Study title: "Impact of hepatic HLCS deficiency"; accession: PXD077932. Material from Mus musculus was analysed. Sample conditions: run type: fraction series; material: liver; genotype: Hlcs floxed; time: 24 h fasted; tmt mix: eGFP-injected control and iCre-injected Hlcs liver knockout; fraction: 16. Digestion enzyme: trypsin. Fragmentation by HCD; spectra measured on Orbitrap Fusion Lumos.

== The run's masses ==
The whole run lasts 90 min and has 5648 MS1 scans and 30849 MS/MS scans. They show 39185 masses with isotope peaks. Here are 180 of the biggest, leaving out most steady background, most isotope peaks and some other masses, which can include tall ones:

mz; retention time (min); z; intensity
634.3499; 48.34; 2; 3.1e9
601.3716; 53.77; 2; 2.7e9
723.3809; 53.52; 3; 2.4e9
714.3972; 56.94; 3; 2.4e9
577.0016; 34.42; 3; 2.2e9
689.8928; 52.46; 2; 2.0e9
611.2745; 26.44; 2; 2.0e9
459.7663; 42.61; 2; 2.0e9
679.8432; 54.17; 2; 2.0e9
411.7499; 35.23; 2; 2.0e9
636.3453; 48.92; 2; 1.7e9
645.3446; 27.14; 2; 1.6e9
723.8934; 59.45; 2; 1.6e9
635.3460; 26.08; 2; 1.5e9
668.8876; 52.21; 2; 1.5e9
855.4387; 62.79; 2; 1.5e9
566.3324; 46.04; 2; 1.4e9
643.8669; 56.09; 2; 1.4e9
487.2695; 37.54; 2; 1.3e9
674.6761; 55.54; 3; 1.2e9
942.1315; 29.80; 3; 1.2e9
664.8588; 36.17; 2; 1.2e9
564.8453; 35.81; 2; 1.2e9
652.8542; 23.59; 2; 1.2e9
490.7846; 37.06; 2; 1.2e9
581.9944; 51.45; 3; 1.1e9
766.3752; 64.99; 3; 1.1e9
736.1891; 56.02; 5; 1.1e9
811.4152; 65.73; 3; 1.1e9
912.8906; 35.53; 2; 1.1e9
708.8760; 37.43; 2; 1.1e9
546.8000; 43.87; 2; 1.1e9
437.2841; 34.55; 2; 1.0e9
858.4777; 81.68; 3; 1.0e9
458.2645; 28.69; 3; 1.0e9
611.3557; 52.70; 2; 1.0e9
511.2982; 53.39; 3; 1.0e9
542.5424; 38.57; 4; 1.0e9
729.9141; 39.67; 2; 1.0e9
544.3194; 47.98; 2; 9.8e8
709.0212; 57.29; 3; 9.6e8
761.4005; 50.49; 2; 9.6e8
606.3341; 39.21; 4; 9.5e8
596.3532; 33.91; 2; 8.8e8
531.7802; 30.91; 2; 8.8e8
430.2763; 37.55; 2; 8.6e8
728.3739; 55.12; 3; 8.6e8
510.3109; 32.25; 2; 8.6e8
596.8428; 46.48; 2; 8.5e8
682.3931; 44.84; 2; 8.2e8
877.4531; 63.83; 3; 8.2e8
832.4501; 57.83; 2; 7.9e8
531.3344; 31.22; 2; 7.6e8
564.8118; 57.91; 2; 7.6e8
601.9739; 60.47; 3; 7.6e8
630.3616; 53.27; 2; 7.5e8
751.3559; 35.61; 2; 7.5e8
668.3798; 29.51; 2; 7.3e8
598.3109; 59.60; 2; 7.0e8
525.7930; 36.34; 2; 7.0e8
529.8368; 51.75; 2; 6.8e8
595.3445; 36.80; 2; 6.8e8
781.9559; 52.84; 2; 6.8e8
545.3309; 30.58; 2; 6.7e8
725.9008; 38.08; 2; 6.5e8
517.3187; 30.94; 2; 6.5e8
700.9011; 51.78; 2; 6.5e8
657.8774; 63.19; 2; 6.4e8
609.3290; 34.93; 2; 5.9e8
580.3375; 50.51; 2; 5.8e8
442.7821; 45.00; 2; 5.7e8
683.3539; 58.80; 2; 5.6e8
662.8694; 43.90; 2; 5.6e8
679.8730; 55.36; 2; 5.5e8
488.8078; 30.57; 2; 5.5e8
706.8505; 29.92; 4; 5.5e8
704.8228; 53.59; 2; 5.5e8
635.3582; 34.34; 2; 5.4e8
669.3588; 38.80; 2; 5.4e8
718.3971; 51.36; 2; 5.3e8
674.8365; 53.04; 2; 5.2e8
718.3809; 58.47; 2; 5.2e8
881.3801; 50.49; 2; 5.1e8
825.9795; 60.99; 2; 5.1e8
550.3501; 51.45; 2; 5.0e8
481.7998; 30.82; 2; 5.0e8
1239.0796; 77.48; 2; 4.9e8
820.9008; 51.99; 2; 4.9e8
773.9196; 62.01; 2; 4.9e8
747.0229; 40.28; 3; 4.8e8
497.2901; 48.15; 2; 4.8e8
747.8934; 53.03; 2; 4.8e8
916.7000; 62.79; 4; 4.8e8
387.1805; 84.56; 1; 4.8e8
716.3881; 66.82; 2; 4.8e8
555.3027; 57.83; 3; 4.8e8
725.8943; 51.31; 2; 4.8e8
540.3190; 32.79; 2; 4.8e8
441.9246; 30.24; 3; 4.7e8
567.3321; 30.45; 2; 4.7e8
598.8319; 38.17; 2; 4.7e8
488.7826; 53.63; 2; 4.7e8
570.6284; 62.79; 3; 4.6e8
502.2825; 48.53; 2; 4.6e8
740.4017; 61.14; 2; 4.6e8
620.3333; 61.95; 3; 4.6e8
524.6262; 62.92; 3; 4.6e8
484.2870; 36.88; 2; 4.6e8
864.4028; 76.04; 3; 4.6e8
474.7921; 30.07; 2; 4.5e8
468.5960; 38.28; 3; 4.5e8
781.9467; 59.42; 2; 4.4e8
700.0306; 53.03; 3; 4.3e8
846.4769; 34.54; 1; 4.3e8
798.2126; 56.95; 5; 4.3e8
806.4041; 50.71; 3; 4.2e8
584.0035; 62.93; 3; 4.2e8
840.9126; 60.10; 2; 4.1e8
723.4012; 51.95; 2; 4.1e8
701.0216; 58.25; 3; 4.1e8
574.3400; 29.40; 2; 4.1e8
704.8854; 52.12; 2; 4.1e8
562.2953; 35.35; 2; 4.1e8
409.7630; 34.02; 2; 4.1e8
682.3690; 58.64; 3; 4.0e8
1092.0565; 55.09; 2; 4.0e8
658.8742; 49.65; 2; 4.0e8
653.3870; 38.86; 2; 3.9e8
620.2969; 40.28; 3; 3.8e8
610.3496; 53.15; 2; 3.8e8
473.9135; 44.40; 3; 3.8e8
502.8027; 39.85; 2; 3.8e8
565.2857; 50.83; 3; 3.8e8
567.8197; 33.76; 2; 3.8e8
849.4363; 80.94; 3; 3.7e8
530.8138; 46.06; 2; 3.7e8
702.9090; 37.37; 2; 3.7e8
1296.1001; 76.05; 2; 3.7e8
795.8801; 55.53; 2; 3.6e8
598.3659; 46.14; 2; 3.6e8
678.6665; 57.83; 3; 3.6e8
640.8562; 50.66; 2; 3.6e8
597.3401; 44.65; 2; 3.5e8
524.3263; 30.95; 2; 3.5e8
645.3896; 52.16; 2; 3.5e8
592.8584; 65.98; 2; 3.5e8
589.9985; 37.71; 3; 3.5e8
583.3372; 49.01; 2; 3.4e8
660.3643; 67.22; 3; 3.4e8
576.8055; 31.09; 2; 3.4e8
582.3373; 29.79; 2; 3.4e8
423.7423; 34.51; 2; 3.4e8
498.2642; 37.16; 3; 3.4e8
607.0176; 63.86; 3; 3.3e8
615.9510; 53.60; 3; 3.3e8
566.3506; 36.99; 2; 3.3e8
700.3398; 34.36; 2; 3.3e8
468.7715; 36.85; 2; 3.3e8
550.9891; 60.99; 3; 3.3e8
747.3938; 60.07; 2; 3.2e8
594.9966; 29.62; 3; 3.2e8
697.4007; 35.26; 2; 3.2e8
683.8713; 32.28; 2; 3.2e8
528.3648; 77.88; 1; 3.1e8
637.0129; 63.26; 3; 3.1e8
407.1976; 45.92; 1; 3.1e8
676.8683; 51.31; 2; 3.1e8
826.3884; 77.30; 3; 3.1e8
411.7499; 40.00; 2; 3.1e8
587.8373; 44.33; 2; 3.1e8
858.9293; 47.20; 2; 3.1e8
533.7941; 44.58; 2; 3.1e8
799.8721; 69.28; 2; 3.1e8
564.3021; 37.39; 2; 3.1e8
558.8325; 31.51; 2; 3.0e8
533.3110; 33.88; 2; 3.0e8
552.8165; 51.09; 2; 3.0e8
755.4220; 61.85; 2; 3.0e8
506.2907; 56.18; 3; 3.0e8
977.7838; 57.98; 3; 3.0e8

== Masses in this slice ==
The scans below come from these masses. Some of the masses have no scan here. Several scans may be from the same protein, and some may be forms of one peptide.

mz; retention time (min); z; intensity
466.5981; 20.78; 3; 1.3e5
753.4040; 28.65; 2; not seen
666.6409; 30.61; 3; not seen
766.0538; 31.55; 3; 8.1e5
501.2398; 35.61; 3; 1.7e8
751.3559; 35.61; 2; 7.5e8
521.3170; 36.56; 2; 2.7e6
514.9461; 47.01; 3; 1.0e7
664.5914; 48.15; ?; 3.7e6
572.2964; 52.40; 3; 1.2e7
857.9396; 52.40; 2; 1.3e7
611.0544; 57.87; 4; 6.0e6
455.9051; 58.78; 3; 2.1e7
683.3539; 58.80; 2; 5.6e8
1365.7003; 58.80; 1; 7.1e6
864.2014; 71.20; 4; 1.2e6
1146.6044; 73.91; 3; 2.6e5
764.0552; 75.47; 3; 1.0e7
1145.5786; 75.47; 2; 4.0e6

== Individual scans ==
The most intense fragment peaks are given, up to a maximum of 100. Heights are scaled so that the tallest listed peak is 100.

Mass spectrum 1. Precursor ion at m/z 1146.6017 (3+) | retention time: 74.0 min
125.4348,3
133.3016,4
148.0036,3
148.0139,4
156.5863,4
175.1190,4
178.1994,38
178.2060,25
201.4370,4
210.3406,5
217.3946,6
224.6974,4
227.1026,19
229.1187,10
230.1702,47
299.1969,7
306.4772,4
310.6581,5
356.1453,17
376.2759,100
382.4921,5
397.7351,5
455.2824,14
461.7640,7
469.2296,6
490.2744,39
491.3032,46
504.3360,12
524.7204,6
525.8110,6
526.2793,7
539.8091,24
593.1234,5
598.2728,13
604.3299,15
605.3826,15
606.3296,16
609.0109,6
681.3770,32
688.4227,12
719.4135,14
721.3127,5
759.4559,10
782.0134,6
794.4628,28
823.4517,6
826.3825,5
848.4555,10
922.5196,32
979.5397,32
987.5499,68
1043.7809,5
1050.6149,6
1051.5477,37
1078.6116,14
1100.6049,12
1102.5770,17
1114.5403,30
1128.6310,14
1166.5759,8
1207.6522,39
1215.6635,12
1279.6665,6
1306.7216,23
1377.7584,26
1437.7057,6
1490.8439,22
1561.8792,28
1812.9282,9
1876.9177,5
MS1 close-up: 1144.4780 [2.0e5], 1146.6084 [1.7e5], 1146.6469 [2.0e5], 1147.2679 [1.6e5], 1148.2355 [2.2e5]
Peptide call: (tmt)-GPAPELQGVEVALAPEELELDPMAM(ox)TQK(tmt) (95%)
Source protein: Splicing factor 3B subunit 2 (Sf3b2, Q3UJB0)
Ion assignments:
mz,ion
227.10,internal PE
229.12,internal VE
230.17,cleaved tag
356.15,internal PEE
376.28,y1
455.28,b3
469.23,internal PEEL
504.34,y2
526.28,y7++
598.27,internal PEELE
605.38,y3
681.38,b5
688.42,y4-CH4SO
759.46,y5-CH4SO
794.46,b6
823.45,y5
922.52,b7
979.54,b8
987.55,y7-CH4SO
1050.61,a9
1051.55,y7
1078.61,b9
1102.58,y8-CH4SO
1166.58,y8
1207.65,b10
1215.66,y9-CH4SO
1279.67,y9
1306.72,b11
1377.76,b12
1490.84,b13
1561.88,b14
1812.93,y14-CH4SO
1876.92,y14

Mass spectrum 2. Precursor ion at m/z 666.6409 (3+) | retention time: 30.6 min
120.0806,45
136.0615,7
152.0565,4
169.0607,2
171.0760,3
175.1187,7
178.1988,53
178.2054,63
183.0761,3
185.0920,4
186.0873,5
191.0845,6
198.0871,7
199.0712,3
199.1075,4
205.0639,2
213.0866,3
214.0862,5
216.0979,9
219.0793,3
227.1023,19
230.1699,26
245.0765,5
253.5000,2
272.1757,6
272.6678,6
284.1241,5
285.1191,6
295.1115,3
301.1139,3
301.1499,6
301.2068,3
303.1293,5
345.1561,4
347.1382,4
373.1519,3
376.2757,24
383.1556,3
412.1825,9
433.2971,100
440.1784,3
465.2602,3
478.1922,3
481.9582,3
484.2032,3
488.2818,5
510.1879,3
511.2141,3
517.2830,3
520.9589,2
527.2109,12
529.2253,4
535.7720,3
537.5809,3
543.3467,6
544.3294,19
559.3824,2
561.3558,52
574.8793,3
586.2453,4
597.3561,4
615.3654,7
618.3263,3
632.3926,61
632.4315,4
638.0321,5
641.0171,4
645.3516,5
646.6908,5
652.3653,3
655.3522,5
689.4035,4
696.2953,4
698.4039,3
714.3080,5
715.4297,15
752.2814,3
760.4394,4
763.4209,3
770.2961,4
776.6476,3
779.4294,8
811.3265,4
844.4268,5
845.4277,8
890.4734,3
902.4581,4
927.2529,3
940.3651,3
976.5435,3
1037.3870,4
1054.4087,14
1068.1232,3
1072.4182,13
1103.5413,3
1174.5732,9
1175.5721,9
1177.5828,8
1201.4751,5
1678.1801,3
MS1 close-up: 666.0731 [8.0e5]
Peptide call: QSSPEGQDEGGFM(ox)AQGK(tmt) (99%)
Source protein: Paxillin (Pxn, Q8VI36)
Ion assignments:
mz,ion
120.08,Imm-F
185.09,internal SP
186.09,internal GQ
191.08,internal M(ox)A-CO
198.09,b2-H2O
199.07,b2-NH3
199.11,internal PE-CO
216.10,b2
219.08,internal M(ox)A
227.10,internal PE
230.17,cleaved tag
245.08,internal DE
272.67,y3-NH3++
284.12,internal PEG
285.12,b3-H2O
295.11,internal FM(ox)
301.11,internal GQD
303.13,b3
347.14,internal M(ox)AQ
376.28,y1
383.16,b4-NH3
412.18,internal PEGQ
433.30,y2
511.21,b5-H2O
527.21,internal PEGQD
529.23,b5
543.35,y3-H2O
544.33,y3-NH3
561.36,y3
586.25,b6
615.37,y4-NH3
632.39,y4
696.30,b7-H2O
714.31,b7
715.43,y5-CH4SO
779.43,y5
811.33,b8-H2O
940.37,b9-H2O
976.54,y8-CH4SO
1054.41,b11-H2O
1072.42,b11
1201.48,b12-H2O

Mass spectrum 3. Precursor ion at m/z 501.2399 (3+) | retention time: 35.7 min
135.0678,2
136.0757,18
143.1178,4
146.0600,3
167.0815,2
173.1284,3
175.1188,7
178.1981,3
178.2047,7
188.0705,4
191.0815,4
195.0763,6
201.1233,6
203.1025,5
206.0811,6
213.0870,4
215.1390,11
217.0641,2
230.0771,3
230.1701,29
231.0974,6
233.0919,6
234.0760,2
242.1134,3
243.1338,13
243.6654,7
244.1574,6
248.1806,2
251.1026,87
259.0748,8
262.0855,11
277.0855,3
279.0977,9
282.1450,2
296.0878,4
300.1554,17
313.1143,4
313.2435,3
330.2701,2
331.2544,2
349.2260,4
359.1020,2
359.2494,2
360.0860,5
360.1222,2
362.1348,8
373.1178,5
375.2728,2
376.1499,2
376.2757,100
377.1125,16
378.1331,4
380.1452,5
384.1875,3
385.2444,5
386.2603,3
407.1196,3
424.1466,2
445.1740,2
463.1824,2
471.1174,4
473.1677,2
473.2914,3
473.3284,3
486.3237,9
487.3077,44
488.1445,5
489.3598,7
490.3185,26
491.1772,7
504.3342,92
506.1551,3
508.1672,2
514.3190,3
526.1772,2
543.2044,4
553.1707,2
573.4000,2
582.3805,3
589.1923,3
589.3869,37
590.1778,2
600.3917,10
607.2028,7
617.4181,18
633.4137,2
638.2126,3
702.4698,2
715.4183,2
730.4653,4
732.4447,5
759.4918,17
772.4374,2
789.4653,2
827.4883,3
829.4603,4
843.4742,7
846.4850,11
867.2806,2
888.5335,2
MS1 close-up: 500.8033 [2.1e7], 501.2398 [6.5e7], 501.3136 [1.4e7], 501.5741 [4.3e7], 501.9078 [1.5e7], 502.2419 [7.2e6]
Peptide call: DYTEM(ox)NDLQK(tmt) (99%)
Source protein: Glutathione peroxidase 1 (Gpx1, P11352)
Ion assignments:
mz,ion
136.08,Imm-Y
203.10,internal TE-CO
213.09,internal TE-H2O
230.08,internal ND
230.17,cleaved tag
231.10,internal TE
244.16,y2-NH3++
251.10,a2
259.07,internal EM(ox)-H2O
262.09,internal M(ox)N
277.09,internal EM(ox)
279.10,b2
359.25,y1-NH3
360.12,internal TEM(ox)-H2O
362.13,b3-H2O
376.28,y1
377.11,internal M(ox)ND
378.13,internal TEM(ox)
380.15,b3
486.32,y2-H2O
487.31,y2-NH3
491.18,b4-H2O
504.33,y2
506.16,internal EM(ox)ND
600.39,y3-NH3
617.42,y3
638.21,b5-H2O
715.42,y4-NH3
732.44,y4
829.46,y5-NH3
846.49,y5
867.28,b7-H2O

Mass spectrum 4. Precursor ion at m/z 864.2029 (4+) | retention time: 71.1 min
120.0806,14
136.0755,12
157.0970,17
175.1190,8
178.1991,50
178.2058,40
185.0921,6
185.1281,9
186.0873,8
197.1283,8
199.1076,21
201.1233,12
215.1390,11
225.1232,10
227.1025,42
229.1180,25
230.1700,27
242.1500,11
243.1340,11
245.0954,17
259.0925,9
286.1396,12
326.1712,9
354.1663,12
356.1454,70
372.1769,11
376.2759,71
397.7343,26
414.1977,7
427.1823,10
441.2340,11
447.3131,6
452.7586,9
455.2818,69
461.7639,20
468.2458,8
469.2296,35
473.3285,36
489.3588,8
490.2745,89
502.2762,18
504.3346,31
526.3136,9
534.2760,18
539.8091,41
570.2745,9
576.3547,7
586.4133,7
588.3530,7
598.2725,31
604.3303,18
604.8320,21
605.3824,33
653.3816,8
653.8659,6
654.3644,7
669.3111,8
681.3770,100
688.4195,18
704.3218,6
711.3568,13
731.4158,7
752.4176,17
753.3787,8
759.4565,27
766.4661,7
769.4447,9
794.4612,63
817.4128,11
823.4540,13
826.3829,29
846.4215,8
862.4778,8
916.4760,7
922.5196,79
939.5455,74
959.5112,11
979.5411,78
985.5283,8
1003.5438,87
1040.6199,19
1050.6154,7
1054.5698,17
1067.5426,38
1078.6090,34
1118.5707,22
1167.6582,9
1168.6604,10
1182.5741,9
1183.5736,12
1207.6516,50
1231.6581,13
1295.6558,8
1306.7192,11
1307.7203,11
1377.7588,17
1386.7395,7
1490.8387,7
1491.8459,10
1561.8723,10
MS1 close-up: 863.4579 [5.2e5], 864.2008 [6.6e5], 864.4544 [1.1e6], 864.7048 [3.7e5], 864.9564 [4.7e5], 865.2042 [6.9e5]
Compared with scan 1, this peptide measures about 16.00 Da heavier. The peaks in common include scan 1's b11, b12, b13, b14, y1, y2, y3 and y5. Moved by the same mass, divided by the ion's charge: scan 1's y7 to 1067.54, y7++ to 534.28, y8 to 1182.57, y9 to 1295.66.
Peptide call: (tmt)-GPAPELQGVEVALAPEELELDPM(ox)AM(ox)TQK(tmt) (99%)
Source protein: Splicing factor 3B subunit 2 (Sf3b2, Q3UJB0)
Ion assignments:
mz,ion
230.17,cleaved tag
286.14,internal GVE
326.17,internal LDP
354.17,internal EEL-H2O
356.15,internal PEE
372.18,internal EEL
376.28,y1
414.20,internal QGVE
427.18,internal APEE
455.28,b3
468.25,internal PELQ
469.23,internal PEEL
502.28,y7-CH4SO++
504.33,y2
534.28,y7++
588.35,y3-NH3
598.27,internal PEELE
605.38,y3
653.38,a5
681.38,b5
688.42,y4-CH4SO
711.36,internal PEELEL
752.42,y4
759.46,y5-CH4SO
766.47,a6
794.46,b6
823.45,y5
922.52,b7
979.54,b8
1003.54,y7-CH4SO
1050.62,a9
1067.54,y7
1078.61,b9
1118.57,y8-CH4SO
1182.57,y8
1183.57,y8 13C
1207.65,b10
1231.66,y9-CH4SO
1295.66,y9
1306.72,b11
1307.72,b11 13C
1377.76,b12
1490.84,b13
1491.85,b13 13C
1561.87,b14

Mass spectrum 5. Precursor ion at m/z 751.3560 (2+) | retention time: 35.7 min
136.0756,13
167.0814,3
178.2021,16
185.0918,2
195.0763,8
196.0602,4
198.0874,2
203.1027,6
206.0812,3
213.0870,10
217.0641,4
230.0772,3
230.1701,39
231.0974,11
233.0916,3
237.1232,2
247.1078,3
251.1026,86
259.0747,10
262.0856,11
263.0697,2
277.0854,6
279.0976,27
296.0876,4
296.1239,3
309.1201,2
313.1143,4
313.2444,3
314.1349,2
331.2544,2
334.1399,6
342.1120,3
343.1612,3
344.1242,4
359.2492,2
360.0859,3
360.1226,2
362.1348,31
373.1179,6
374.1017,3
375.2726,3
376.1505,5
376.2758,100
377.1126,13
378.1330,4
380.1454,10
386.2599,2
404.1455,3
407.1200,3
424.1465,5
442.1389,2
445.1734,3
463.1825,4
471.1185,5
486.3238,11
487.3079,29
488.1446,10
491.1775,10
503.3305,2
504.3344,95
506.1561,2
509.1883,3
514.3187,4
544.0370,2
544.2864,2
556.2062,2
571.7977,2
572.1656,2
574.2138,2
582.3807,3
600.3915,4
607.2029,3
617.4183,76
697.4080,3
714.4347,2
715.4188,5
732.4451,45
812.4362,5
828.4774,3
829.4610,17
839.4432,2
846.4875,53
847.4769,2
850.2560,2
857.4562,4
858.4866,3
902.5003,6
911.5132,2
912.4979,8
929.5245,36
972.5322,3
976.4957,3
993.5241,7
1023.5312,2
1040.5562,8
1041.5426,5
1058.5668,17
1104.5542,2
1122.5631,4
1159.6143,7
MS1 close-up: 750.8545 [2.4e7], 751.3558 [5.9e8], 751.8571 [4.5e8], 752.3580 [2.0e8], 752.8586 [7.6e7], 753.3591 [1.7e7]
The same neutral mass as scan 3, at another charge and at about the same time. Recurring here: that scan's b2, b3, y1, y2, y3, y4 and y5.
Peptide call: DYTEM(ox)NDLQK(tmt) (99%)
Source protein: Glutathione peroxidase 1 (Gpx1, P11352)
Ion assignments:
mz,ion
136.08,Imm-Y
203.10,internal TE-CO
213.09,internal TE-H2O
230.08,internal ND
230.17,cleaved tag
231.10,internal TE
251.10,a2
259.07,internal EM(ox)-H2O
262.09,internal M(ox)N
277.09,internal EM(ox)
279.10,b2
343.16,internal NDL
359.25,y1-NH3
360.12,internal TEM(ox)-H2O
362.13,b3-H2O
376.28,y1
377.11,internal M(ox)ND
378.13,internal TEM(ox)
380.15,b3
486.32,y2-H2O
487.31,y2-NH3
491.18,b4-H2O
504.33,y2
506.16,internal EM(ox)ND
509.19,b4
600.39,y3-NH3
617.42,y3
714.43,y4-H2O
715.42,y4-NH3
732.45,y4
828.48,y5-H2O
829.46,y5-NH3
846.49,y5
929.52,y6-CH4SO
976.50,y6-NH3
993.52,y6
1058.57,y7-CH4SO
1104.55,y7-H2O
1122.56,y7
1159.61,y8-CH4SO

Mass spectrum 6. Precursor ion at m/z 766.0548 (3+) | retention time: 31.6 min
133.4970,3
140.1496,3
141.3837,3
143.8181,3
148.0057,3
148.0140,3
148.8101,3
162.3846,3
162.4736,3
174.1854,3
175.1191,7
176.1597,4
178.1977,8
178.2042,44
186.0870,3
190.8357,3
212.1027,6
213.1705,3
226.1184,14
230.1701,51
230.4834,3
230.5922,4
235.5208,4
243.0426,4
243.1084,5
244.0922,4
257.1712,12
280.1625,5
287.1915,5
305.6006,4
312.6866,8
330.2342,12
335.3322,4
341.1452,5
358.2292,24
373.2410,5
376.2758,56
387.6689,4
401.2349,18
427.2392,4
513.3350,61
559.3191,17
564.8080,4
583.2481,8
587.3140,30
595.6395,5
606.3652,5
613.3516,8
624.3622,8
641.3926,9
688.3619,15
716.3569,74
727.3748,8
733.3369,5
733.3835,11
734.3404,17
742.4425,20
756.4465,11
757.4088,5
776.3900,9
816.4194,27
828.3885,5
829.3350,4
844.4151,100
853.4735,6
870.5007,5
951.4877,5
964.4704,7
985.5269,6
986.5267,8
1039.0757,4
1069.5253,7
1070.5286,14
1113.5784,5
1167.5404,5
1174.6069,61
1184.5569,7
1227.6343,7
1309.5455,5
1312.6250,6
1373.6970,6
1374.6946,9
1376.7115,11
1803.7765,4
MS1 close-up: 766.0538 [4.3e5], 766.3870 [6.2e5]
Peptide call: (tmt)-GNWEQPQNQN(deam)QTQHK(tmt) (75%); (tmt)-GNWEQPQN(deam)QNQTQHK(tmt) (20%)
Too few site-determining ions to place the modification firmly.
Source protein: Ubiquitin-associated protein 2-like (Ubap2l, Q80X50)
Ion assignments under the best match:
mz,ion
226.12,internal QP
230.17,cleaved tag
243.11,internal QN
244.09,internal QN(deam)
257.17,y2++
287.19,b1
312.69,y3-NH3++
373.24,a2
376.28,y1
401.23,b2
427.24,y5-NH3++
513.34,y2
559.32,a3
583.25,internal PQNQN(deam)
587.31,b3
624.36,y3-NH3
641.39,y3
688.36,a4
716.36,b4
742.44,y4
816.42,a5
844.42,b5
853.47,y5-NH3
870.50,y5
985.53,y6
1069.53,b7
1113.58,y7
1227.63,y8

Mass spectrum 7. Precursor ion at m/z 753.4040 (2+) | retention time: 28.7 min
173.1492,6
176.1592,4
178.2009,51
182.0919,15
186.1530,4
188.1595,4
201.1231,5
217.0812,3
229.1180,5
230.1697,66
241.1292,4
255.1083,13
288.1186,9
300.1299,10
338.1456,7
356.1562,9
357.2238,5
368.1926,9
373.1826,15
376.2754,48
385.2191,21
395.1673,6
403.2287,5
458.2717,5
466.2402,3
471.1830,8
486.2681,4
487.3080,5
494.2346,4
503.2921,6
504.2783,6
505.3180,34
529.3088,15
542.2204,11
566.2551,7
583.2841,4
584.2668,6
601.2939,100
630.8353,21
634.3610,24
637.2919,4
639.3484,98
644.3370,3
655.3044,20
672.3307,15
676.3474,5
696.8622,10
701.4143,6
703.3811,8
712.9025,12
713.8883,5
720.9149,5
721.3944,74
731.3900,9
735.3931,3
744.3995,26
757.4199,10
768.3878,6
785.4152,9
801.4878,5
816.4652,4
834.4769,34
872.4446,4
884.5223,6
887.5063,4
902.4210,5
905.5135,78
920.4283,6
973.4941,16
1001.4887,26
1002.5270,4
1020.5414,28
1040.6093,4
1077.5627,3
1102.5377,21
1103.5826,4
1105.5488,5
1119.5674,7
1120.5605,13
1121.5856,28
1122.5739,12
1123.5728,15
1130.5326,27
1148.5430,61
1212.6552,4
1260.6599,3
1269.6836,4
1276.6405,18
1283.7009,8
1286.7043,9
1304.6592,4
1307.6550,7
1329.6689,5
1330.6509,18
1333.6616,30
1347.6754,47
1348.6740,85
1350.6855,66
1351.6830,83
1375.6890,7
Peptide call: IDRTDAISEEK(tmt) (99%)
Source protein: Small COPII coat GTPase SAR1A (Sar1a, P36536)
Ion assignments:
mz,ion
201.12,a2
217.08,internal TD
229.12,b2
230.17,cleaved tag
288.12,internal TDA
357.22,a3
368.19,b3-NH3
373.18,internal DRT
376.28,y1
385.22,b3
458.27,a4
486.27,b4
487.31,y2-H2O
505.32,y2
583.28,b5-H2O
584.27,b5-NH3
601.29,b5
630.84,y9-NH3++
634.36,y3
639.35,y9++
644.34,a6
655.30,b6-NH3
672.33,b6
696.86,y10++
703.38,y4-H2O
721.39,y4
744.40,precursor-H2O++
757.42,a7
768.39,b7-NH3
785.42,b7
816.47,y5-H2O
834.48,y5
872.44,b8
887.51,y6-H2O
905.51,y6
973.49,a9
1001.49,b9
1002.53,y7-H2O
1020.54,y7
1102.54,a10
1103.58,y8-H2O
1121.59,y8
1130.53,b10
1260.66,y9-NH3
1375.69,y10-NH3

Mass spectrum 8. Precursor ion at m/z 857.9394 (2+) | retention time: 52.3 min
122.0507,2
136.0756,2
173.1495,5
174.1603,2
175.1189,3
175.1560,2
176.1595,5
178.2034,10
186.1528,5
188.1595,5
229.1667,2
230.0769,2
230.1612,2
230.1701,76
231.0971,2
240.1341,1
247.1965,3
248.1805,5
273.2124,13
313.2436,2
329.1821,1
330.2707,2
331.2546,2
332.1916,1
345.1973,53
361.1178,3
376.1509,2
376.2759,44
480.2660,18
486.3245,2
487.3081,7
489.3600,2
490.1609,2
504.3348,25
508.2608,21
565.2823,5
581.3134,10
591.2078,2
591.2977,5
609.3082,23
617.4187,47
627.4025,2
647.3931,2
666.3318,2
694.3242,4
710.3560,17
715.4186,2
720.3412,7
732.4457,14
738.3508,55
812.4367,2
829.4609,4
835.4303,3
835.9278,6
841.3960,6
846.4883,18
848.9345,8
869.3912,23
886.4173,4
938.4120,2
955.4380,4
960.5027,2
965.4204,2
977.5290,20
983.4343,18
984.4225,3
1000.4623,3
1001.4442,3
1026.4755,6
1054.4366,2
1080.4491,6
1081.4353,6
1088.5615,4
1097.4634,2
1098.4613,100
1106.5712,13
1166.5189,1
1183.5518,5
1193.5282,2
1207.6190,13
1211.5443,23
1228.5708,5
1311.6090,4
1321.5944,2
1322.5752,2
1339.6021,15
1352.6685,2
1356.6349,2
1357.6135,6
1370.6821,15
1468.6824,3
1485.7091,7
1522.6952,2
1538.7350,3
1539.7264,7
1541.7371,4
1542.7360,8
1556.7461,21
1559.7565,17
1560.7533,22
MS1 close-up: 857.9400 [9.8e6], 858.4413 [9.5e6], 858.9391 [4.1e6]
Against scan 3, this peptide measures about 213.17 Da heavier. Shared peaks include that scan's y1, y2, y3, y4 and y5.
Peptide call: (tmt)-DYTEMNDLQK(tmt) (99%)
Source protein: Glutathione peroxidase 1 (Gpx1, P11352)
Ion assignments:
mz,ion
136.08,Imm-Y
230.08,internal ND
230.17,cleaved tag
231.10,internal TE
345.20,b1
361.12,internal MND
376.28,y1
480.27,a2
486.32,y2-H2O
487.31,y2-NH3
490.16,internal EMND
504.33,y2
508.26,b2
581.31,a3
591.30,b3-H2O
609.31,b3
617.42,y3
710.36,a4
715.42,y4-NH3
720.34,b4-H2O
732.45,y4
738.35,b4
829.46,y5-NH3
841.40,a5
846.49,y5
848.93,precursor-H2O++
869.39,b5
955.44,a6
960.50,y6-NH3
965.42,b6-H2O
977.53,y6
983.43,b6
1080.45,b7-H2O
1081.44,b7-NH3
1088.56,y7-H2O
1098.46,b7
1106.57,y7
1183.55,a8
1193.53,b8-H2O
1207.62,y8
1211.54,b8
1311.61,a9
1321.59,b9-H2O
1322.58,b9-NH3
1339.60,b9
1352.67,y9-H2O
1370.68,y9

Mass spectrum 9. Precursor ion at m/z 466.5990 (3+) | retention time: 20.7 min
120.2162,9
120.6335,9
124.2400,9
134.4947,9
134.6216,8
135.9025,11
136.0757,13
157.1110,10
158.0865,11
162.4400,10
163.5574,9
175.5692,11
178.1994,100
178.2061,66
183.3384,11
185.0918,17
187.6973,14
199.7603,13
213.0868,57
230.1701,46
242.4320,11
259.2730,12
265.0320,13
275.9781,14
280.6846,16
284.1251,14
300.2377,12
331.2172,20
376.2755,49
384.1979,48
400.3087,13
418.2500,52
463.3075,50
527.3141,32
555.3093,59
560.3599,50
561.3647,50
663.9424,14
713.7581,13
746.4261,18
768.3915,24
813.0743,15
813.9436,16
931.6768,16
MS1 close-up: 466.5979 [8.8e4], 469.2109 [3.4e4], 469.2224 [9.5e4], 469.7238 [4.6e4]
Peptide call: (tmt)-TSHPDAPSK(tmt) (98%)
Source protein: HMG box transcription factor BBX (Bbx, Q8VBW5)
Ion assignments:
mz,ion
230.17,cleaved tag
280.68,y3++
284.13,internal PDA
331.22,b1
376.28,y1
384.20,b5++
418.25,b2
463.31,y2
527.31,a3
555.31,b3
560.36,y3
746.43,y5

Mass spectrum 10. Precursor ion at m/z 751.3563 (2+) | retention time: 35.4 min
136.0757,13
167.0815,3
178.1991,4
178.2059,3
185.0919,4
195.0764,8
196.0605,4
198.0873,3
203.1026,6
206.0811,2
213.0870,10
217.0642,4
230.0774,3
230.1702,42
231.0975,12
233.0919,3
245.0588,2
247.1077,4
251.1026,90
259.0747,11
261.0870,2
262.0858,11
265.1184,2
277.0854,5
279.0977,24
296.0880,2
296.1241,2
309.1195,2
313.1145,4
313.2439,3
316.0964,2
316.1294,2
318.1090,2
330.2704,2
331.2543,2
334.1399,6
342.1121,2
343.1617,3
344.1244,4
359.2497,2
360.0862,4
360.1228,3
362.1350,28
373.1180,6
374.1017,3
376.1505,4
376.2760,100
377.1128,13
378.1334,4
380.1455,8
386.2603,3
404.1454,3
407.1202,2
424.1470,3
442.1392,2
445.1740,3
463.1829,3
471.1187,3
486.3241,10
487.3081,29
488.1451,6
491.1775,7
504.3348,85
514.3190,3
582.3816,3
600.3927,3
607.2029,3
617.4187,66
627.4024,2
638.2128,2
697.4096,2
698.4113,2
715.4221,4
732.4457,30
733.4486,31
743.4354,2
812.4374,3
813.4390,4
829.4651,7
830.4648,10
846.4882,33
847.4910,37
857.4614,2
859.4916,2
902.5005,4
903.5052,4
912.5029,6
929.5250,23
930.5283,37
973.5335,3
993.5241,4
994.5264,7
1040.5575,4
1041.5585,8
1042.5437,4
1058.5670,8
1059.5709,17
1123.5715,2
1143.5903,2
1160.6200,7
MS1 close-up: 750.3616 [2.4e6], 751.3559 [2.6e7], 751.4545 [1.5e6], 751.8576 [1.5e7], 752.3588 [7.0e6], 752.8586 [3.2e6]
The same neutral mass as scan 3, in a different charge state and at about the same time. Shared peaks include that scan's b2, b3, y1, y2, y3, y4 and y5.
Peptide call: DYTEM(ox)NDLQK(tmt) (99%)
Source protein: Glutathione peroxidase 1 (Gpx1, P11352)
Ion assignments:
mz,ion
136.08,Imm-Y
203.10,internal TE-CO
213.09,internal TE-H2O
230.08,internal ND
230.17,cleaved tag
231.10,internal TE
247.11,internal YT-H2O
251.10,a2
259.07,internal EM(ox)-H2O
261.09,b2-H2O
262.09,internal M(ox)N
265.12,internal YT
277.09,internal EM(ox)
279.10,b2
343.16,internal NDL
359.25,y1-NH3
360.12,internal TEM(ox)-H2O
362.14,b3-H2O
376.28,y1
377.11,internal M(ox)ND
378.13,internal TEM(ox)
380.15,b3
486.32,y2-H2O
487.31,y2-NH3
491.18,b4-H2O
504.33,y2
600.39,y3-NH3
617.42,y3
638.21,b5-H2O
715.42,y4-NH3
732.45,y4
829.47,y5-NH3
846.49,y5
929.53,y6-CH4SO
993.52,y6
1058.57,y7-CH4SO

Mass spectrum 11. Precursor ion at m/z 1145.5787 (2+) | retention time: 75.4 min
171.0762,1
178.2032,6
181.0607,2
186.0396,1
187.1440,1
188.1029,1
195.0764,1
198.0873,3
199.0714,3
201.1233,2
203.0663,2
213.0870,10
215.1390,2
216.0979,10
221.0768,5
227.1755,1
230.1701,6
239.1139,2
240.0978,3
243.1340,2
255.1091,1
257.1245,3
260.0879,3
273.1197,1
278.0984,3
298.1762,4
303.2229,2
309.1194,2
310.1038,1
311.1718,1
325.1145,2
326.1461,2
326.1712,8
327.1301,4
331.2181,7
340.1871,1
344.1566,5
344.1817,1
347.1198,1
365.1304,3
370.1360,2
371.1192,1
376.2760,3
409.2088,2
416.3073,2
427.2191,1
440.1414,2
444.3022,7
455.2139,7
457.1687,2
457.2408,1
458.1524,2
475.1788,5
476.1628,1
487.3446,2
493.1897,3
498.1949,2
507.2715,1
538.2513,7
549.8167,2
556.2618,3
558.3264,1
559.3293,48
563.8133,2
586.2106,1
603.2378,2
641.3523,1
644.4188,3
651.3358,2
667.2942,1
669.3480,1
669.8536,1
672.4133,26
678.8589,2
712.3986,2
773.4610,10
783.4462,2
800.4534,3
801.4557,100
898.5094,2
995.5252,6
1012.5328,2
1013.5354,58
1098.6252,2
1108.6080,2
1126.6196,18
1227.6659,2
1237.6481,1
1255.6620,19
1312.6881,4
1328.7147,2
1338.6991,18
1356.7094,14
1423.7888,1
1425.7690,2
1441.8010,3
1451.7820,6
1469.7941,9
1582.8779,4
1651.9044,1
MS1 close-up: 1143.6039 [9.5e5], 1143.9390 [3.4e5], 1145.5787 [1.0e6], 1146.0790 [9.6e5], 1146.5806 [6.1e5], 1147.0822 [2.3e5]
Peptide call: (tmt)-TIDIEPDIETLLSQQSGN(deam)S (98%)
Source protein: Glutathione peroxidase 1 (Gpx1, P11352)
Ion assignments:
mz,ion
187.14,internal TL-CO
188.10,internal SQ-CO
198.09,internal SQ-H2O
201.12,internal LS
203.07,y2-H2O
213.09,internal PD
215.14,internal TL
216.10,internal SQ
221.08,y2
227.18,internal LL
230.17,cleaved tag
243.13,internal IE
255.11,internal QSG-H2O
257.12,internal QQ
260.09,y3-H2O
273.12,internal QSG
278.10,y3
303.22,a1
326.15,internal SQQ-H2O
326.17,internal PDI
331.22,b1
340.19,internal IEP
344.16,internal SQQ
344.18,internal IET
347.12,y4-H2O
365.13,y4
416.31,a2
444.30,b2
455.21,internal DIEP
457.24,internal LSQQ
475.18,y5-H2O
476.16,y5-NH3
493.19,y5
556.26,internal PDIET
559.33,b3
603.24,y6-H2O
644.42,a4
669.35,internal PDIETL
672.41,b4
773.46,a5
783.45,b5-H2O
801.46,b5
898.51,b6
995.53,b7-H2O
1013.54,b7
1098.63,a8
1108.61,b8-H2O
1126.62,b8
1227.67,a9
1237.65,b9-H2O
1255.66,b9
1328.71,a10
1338.70,b10-H2O
1356.71,b10
1441.80,a11
1451.78,b11-H2O
1469.79,b11
1582.88,b12
1651.90,b13-H2O

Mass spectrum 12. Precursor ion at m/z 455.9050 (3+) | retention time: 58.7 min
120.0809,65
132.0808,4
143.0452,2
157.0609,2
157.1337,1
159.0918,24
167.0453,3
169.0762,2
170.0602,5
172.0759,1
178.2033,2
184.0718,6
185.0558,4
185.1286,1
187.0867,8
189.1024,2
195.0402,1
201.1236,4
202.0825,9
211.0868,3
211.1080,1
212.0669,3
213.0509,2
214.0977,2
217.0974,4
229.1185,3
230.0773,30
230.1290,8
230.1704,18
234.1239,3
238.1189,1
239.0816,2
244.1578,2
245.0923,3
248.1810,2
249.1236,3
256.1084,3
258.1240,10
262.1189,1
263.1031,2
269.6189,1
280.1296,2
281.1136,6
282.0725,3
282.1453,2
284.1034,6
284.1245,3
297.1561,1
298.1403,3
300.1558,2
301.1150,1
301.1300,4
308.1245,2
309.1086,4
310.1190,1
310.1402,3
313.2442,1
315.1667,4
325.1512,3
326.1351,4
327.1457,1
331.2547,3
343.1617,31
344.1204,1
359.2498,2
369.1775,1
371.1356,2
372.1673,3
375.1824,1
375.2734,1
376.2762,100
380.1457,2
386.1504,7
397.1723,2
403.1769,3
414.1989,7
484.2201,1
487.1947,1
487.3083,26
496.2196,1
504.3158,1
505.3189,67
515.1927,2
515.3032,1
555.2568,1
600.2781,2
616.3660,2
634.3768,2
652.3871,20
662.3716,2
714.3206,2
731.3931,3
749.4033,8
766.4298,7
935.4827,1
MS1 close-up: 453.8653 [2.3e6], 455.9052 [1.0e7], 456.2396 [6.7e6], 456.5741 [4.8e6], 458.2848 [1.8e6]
Peptide call: NDIAWNFEK(tmt) (99%)
Source protein: Glutathione peroxidase 1 (Gpx1, P11352)
Ion assignments:
mz,ion
120.08,Imm-F
157.13,internal IA-CO
159.09,Imm-W
185.13,internal IA
201.12,internal DI-CO
202.08,a2
212.07,b2-H2O
213.05,b2-NH3
229.12,internal DI
230.08,b2
230.13,internal AW-CO
230.17,cleaved tag
234.12,internal NF-CO
244.16,y2-H2O++
258.12,internal AW
262.12,internal NF
300.16,internal DIA
301.13,internal WN
315.17,a3
325.15,b3-H2O
326.14,b3-NH3
343.16,b3
359.25,y1-NH3
372.17,internal AWN
376.28,y1
397.17,b4-NH3
414.20,b4
487.31,y2-H2O
505.32,y2
600.28,b5
634.38,y3-H2O
652.39,y3
714.32,b6
749.40,y4-NH3
766.43,y4
935.48,y5-NH3

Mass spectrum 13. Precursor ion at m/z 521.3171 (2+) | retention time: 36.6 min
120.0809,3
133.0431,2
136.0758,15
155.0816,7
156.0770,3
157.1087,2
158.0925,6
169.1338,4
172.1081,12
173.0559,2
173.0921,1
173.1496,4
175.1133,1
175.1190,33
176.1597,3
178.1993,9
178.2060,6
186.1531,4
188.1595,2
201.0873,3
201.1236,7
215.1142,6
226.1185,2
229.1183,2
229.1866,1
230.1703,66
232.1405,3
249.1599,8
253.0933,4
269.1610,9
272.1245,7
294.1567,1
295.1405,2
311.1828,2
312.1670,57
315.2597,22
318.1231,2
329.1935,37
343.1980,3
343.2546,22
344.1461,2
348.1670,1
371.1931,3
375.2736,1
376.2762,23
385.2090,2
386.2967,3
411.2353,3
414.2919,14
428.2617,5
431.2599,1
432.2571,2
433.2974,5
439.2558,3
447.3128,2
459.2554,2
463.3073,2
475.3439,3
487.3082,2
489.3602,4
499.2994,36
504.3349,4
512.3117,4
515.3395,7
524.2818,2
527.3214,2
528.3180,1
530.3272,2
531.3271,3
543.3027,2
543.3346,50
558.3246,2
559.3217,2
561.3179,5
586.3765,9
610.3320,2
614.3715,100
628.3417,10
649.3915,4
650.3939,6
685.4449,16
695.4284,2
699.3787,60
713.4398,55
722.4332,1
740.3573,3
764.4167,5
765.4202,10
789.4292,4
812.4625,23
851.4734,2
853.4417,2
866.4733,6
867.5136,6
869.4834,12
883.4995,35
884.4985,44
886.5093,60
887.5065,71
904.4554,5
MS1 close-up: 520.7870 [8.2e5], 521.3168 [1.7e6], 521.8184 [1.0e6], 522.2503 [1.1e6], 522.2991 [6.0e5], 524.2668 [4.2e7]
Peptide call: (tmt)-IAEAVPGR (99%)
Source protein: DnaJ homolog subfamily C member 2 (Dnajc2, P54103)
Ion assignments:
mz,ion
155.08,internal PG
157.11,y1-H2O
158.09,y1-NH3
173.09,internal AE-CO
175.12,y1
201.09,internal AE
215.11,y2-NH3
230.17,cleaved tag
232.14,y2
272.12,internal AEA
311.18,y3-H2O
312.17,y3-NH3
315.26,a1
329.19,y3
343.25,b1
371.19,internal AEAV
386.30,a2
411.24,y4-NH3
414.29,b2
428.26,y4
499.30,y5
512.31,precursor-H2O++
515.34,a3
543.33,b3
586.38,a4
610.33,y6-H2O
614.37,b4
628.34,y6
685.44,a5
695.43,b5-H2O
699.38,y7
713.44,b5
867.51,b7

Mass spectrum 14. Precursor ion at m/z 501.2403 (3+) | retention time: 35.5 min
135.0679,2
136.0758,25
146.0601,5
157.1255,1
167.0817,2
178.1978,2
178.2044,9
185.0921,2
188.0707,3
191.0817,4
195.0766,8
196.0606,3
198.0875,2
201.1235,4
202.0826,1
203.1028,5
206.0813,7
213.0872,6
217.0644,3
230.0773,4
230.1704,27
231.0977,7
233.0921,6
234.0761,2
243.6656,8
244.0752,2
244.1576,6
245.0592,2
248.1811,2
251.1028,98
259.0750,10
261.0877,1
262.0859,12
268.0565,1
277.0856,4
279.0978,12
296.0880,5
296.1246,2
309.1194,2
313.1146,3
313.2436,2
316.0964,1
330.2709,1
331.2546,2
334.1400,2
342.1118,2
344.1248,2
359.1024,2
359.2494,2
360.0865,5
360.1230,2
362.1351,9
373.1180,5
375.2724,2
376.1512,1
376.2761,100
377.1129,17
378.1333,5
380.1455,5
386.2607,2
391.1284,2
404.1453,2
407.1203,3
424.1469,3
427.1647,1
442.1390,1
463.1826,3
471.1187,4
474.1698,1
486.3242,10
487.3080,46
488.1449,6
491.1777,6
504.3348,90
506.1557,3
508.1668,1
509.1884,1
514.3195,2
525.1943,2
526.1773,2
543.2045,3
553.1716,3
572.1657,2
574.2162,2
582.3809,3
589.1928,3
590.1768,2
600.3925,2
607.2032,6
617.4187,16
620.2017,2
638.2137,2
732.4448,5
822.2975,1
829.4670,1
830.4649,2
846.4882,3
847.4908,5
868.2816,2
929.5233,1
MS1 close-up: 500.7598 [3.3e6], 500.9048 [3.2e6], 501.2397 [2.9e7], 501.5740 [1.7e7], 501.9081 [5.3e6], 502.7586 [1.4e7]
The same neutral mass as scan 10, at another charge and at about the same time. The peaks in common include that scan's b2, b3, y1, y2, y3, y4 and y5.
Peptide call: DYTEM(ox)NDLQK(tmt) (99%)
Source protein: Glutathione peroxidase 1 (Gpx1, P11352)
Ion assignments:
mz,ion
136.08,Imm-Y
202.08,internal ND-CO
203.10,internal TE-CO
213.09,internal TE-H2O
230.08,internal ND
230.17,cleaved tag
231.10,internal TE
244.16,y2-NH3++
251.10,a2
259.08,internal EM(ox)-H2O
261.09,b2-H2O
262.09,internal M(ox)N
277.09,internal EM(ox)
279.10,b2
359.25,y1-NH3
360.12,internal TEM(ox)-H2O
362.14,b3-H2O
373.12,internal EM(ox)N-H2O
376.28,y1
377.11,internal M(ox)ND
378.13,internal TEM(ox)
380.15,b3
391.13,internal EM(ox)N
486.32,y2-H2O
487.31,y2-NH3
491.18,b4-H2O
504.33,y2
506.16,internal EM(ox)ND
509.19,b4
600.39,y3-NH3
617.42,y3
638.21,b5-H2O
732.44,y4
829.47,y5-NH3
846.49,y5
929.52,y6-CH4SO

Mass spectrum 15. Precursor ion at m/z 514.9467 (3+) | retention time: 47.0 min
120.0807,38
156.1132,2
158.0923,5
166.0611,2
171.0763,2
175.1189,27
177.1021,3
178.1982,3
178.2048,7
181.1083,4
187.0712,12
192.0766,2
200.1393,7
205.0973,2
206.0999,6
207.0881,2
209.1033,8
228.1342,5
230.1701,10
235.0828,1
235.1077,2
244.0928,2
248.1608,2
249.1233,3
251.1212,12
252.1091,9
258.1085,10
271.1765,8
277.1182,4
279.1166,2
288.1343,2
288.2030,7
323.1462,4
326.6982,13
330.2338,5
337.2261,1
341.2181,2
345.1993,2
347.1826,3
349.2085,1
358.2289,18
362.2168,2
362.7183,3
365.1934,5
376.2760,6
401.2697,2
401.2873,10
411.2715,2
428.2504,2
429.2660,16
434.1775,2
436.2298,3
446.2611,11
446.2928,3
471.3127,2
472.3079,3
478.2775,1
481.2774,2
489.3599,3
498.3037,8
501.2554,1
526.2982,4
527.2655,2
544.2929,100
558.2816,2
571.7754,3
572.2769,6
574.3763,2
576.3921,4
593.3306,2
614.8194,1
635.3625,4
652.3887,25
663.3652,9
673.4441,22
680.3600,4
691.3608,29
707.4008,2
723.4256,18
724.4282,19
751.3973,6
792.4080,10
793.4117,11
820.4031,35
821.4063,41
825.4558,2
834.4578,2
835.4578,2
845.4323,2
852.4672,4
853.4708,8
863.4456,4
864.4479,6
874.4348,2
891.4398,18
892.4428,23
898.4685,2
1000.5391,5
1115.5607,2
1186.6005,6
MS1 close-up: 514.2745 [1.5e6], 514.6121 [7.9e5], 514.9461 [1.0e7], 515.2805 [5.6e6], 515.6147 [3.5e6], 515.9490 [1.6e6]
Peptide call: (tmt)-QADFEAHNILR (99%)
Source protein: GMP synthase [glutamine-hydrolyzing] (Gmps, Q3THK7)
Ion assignments:
mz,ion
120.08,Imm-F
158.09,y1-NH3
175.12,y1
181.11,internal AH-CO
187.07,internal AD
200.14,internal NI-CO
209.10,internal AH
228.13,internal NI
230.17,cleaved tag
249.12,internal FE-CO
252.11,internal HN
271.18,y2-NH3
277.12,internal FE
288.20,y2
323.15,internal AHN
326.70,y5++
330.23,a1
341.22,internal NIL
358.23,b1
362.22,y6++
365.19,internal HNI
401.27,a2
401.29,y3
429.27,b2
436.23,internal AHNI
478.28,internal HNIL
498.30,y4-NH3
527.27,b3-NH3
544.29,b3
571.78,b8++
635.36,y5-NH3
652.39,y5
663.37,a4
691.36,b4
723.43,y6
792.41,a5
793.41,a5 13C
820.40,b5
834.46,y7-H2O
852.47,y7
863.45,a6
891.44,b6

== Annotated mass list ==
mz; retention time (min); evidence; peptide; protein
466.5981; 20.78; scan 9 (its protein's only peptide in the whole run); (tmt)-TSHPDAPSK(tmt); Bbx (rests on one peptide)
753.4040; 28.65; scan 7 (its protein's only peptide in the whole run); IDRTDAISEEK(tmt); Sar1a (rests on one peptide)
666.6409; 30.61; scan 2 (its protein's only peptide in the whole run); QSSPEGQDEGGFM(ox)AQGK(tmt); Pxn (rests on one peptide)
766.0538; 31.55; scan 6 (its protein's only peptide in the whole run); (tmt)-GNWEQPQNQN(deam)QTQHK(tmt) (site uncertain); Ubap2l (rests on one peptide)
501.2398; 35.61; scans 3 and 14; DYTEM(ox)NDLQK(tmt); Gpx1
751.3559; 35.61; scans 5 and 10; DYTEM(ox)NDLQK(tmt); Gpx1
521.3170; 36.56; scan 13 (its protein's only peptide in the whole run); (tmt)-IAEAVPGR; Dnajc2 (rests on one peptide)
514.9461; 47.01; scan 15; (tmt)-QADFEAHNILR; Gmps
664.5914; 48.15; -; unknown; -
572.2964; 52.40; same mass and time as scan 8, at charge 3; (tmt)-DYTEMNDLQK(tmt); Gpx1
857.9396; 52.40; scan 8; (tmt)-DYTEMNDLQK(tmt); Gpx1
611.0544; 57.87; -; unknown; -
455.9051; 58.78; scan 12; NDIAWNFEK(tmt); Gpx1
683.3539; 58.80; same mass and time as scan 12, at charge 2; NDIAWNFEK(tmt); Gpx1
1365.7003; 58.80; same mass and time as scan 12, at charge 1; NDIAWNFEK(tmt); Gpx1
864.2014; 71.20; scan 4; (tmt)-GPAPELQGVEVALAPEELELDPM(ox)AM(ox)TQK(tmt); Sf3b2
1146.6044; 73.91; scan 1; (tmt)-GPAPELQGVEVALAPEELELDPMAM(ox)TQK(tmt); Sf3b2
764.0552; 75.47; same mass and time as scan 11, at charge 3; (tmt)-TIDIEPDIETLLSQQSGN(deam)S; Gpx1
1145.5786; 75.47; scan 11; (tmt)-TIDIEPDIETLLSQQSGN(deam)S; Gpx1

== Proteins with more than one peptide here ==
- Scans 3, 5, 8, 10, 11, 12 and 14: 3 peptides of Glutathione peroxidase 1 (Gpx1, P11352). These scans cover residues 53-62, 156-164 and 183-201 of its 201 residues.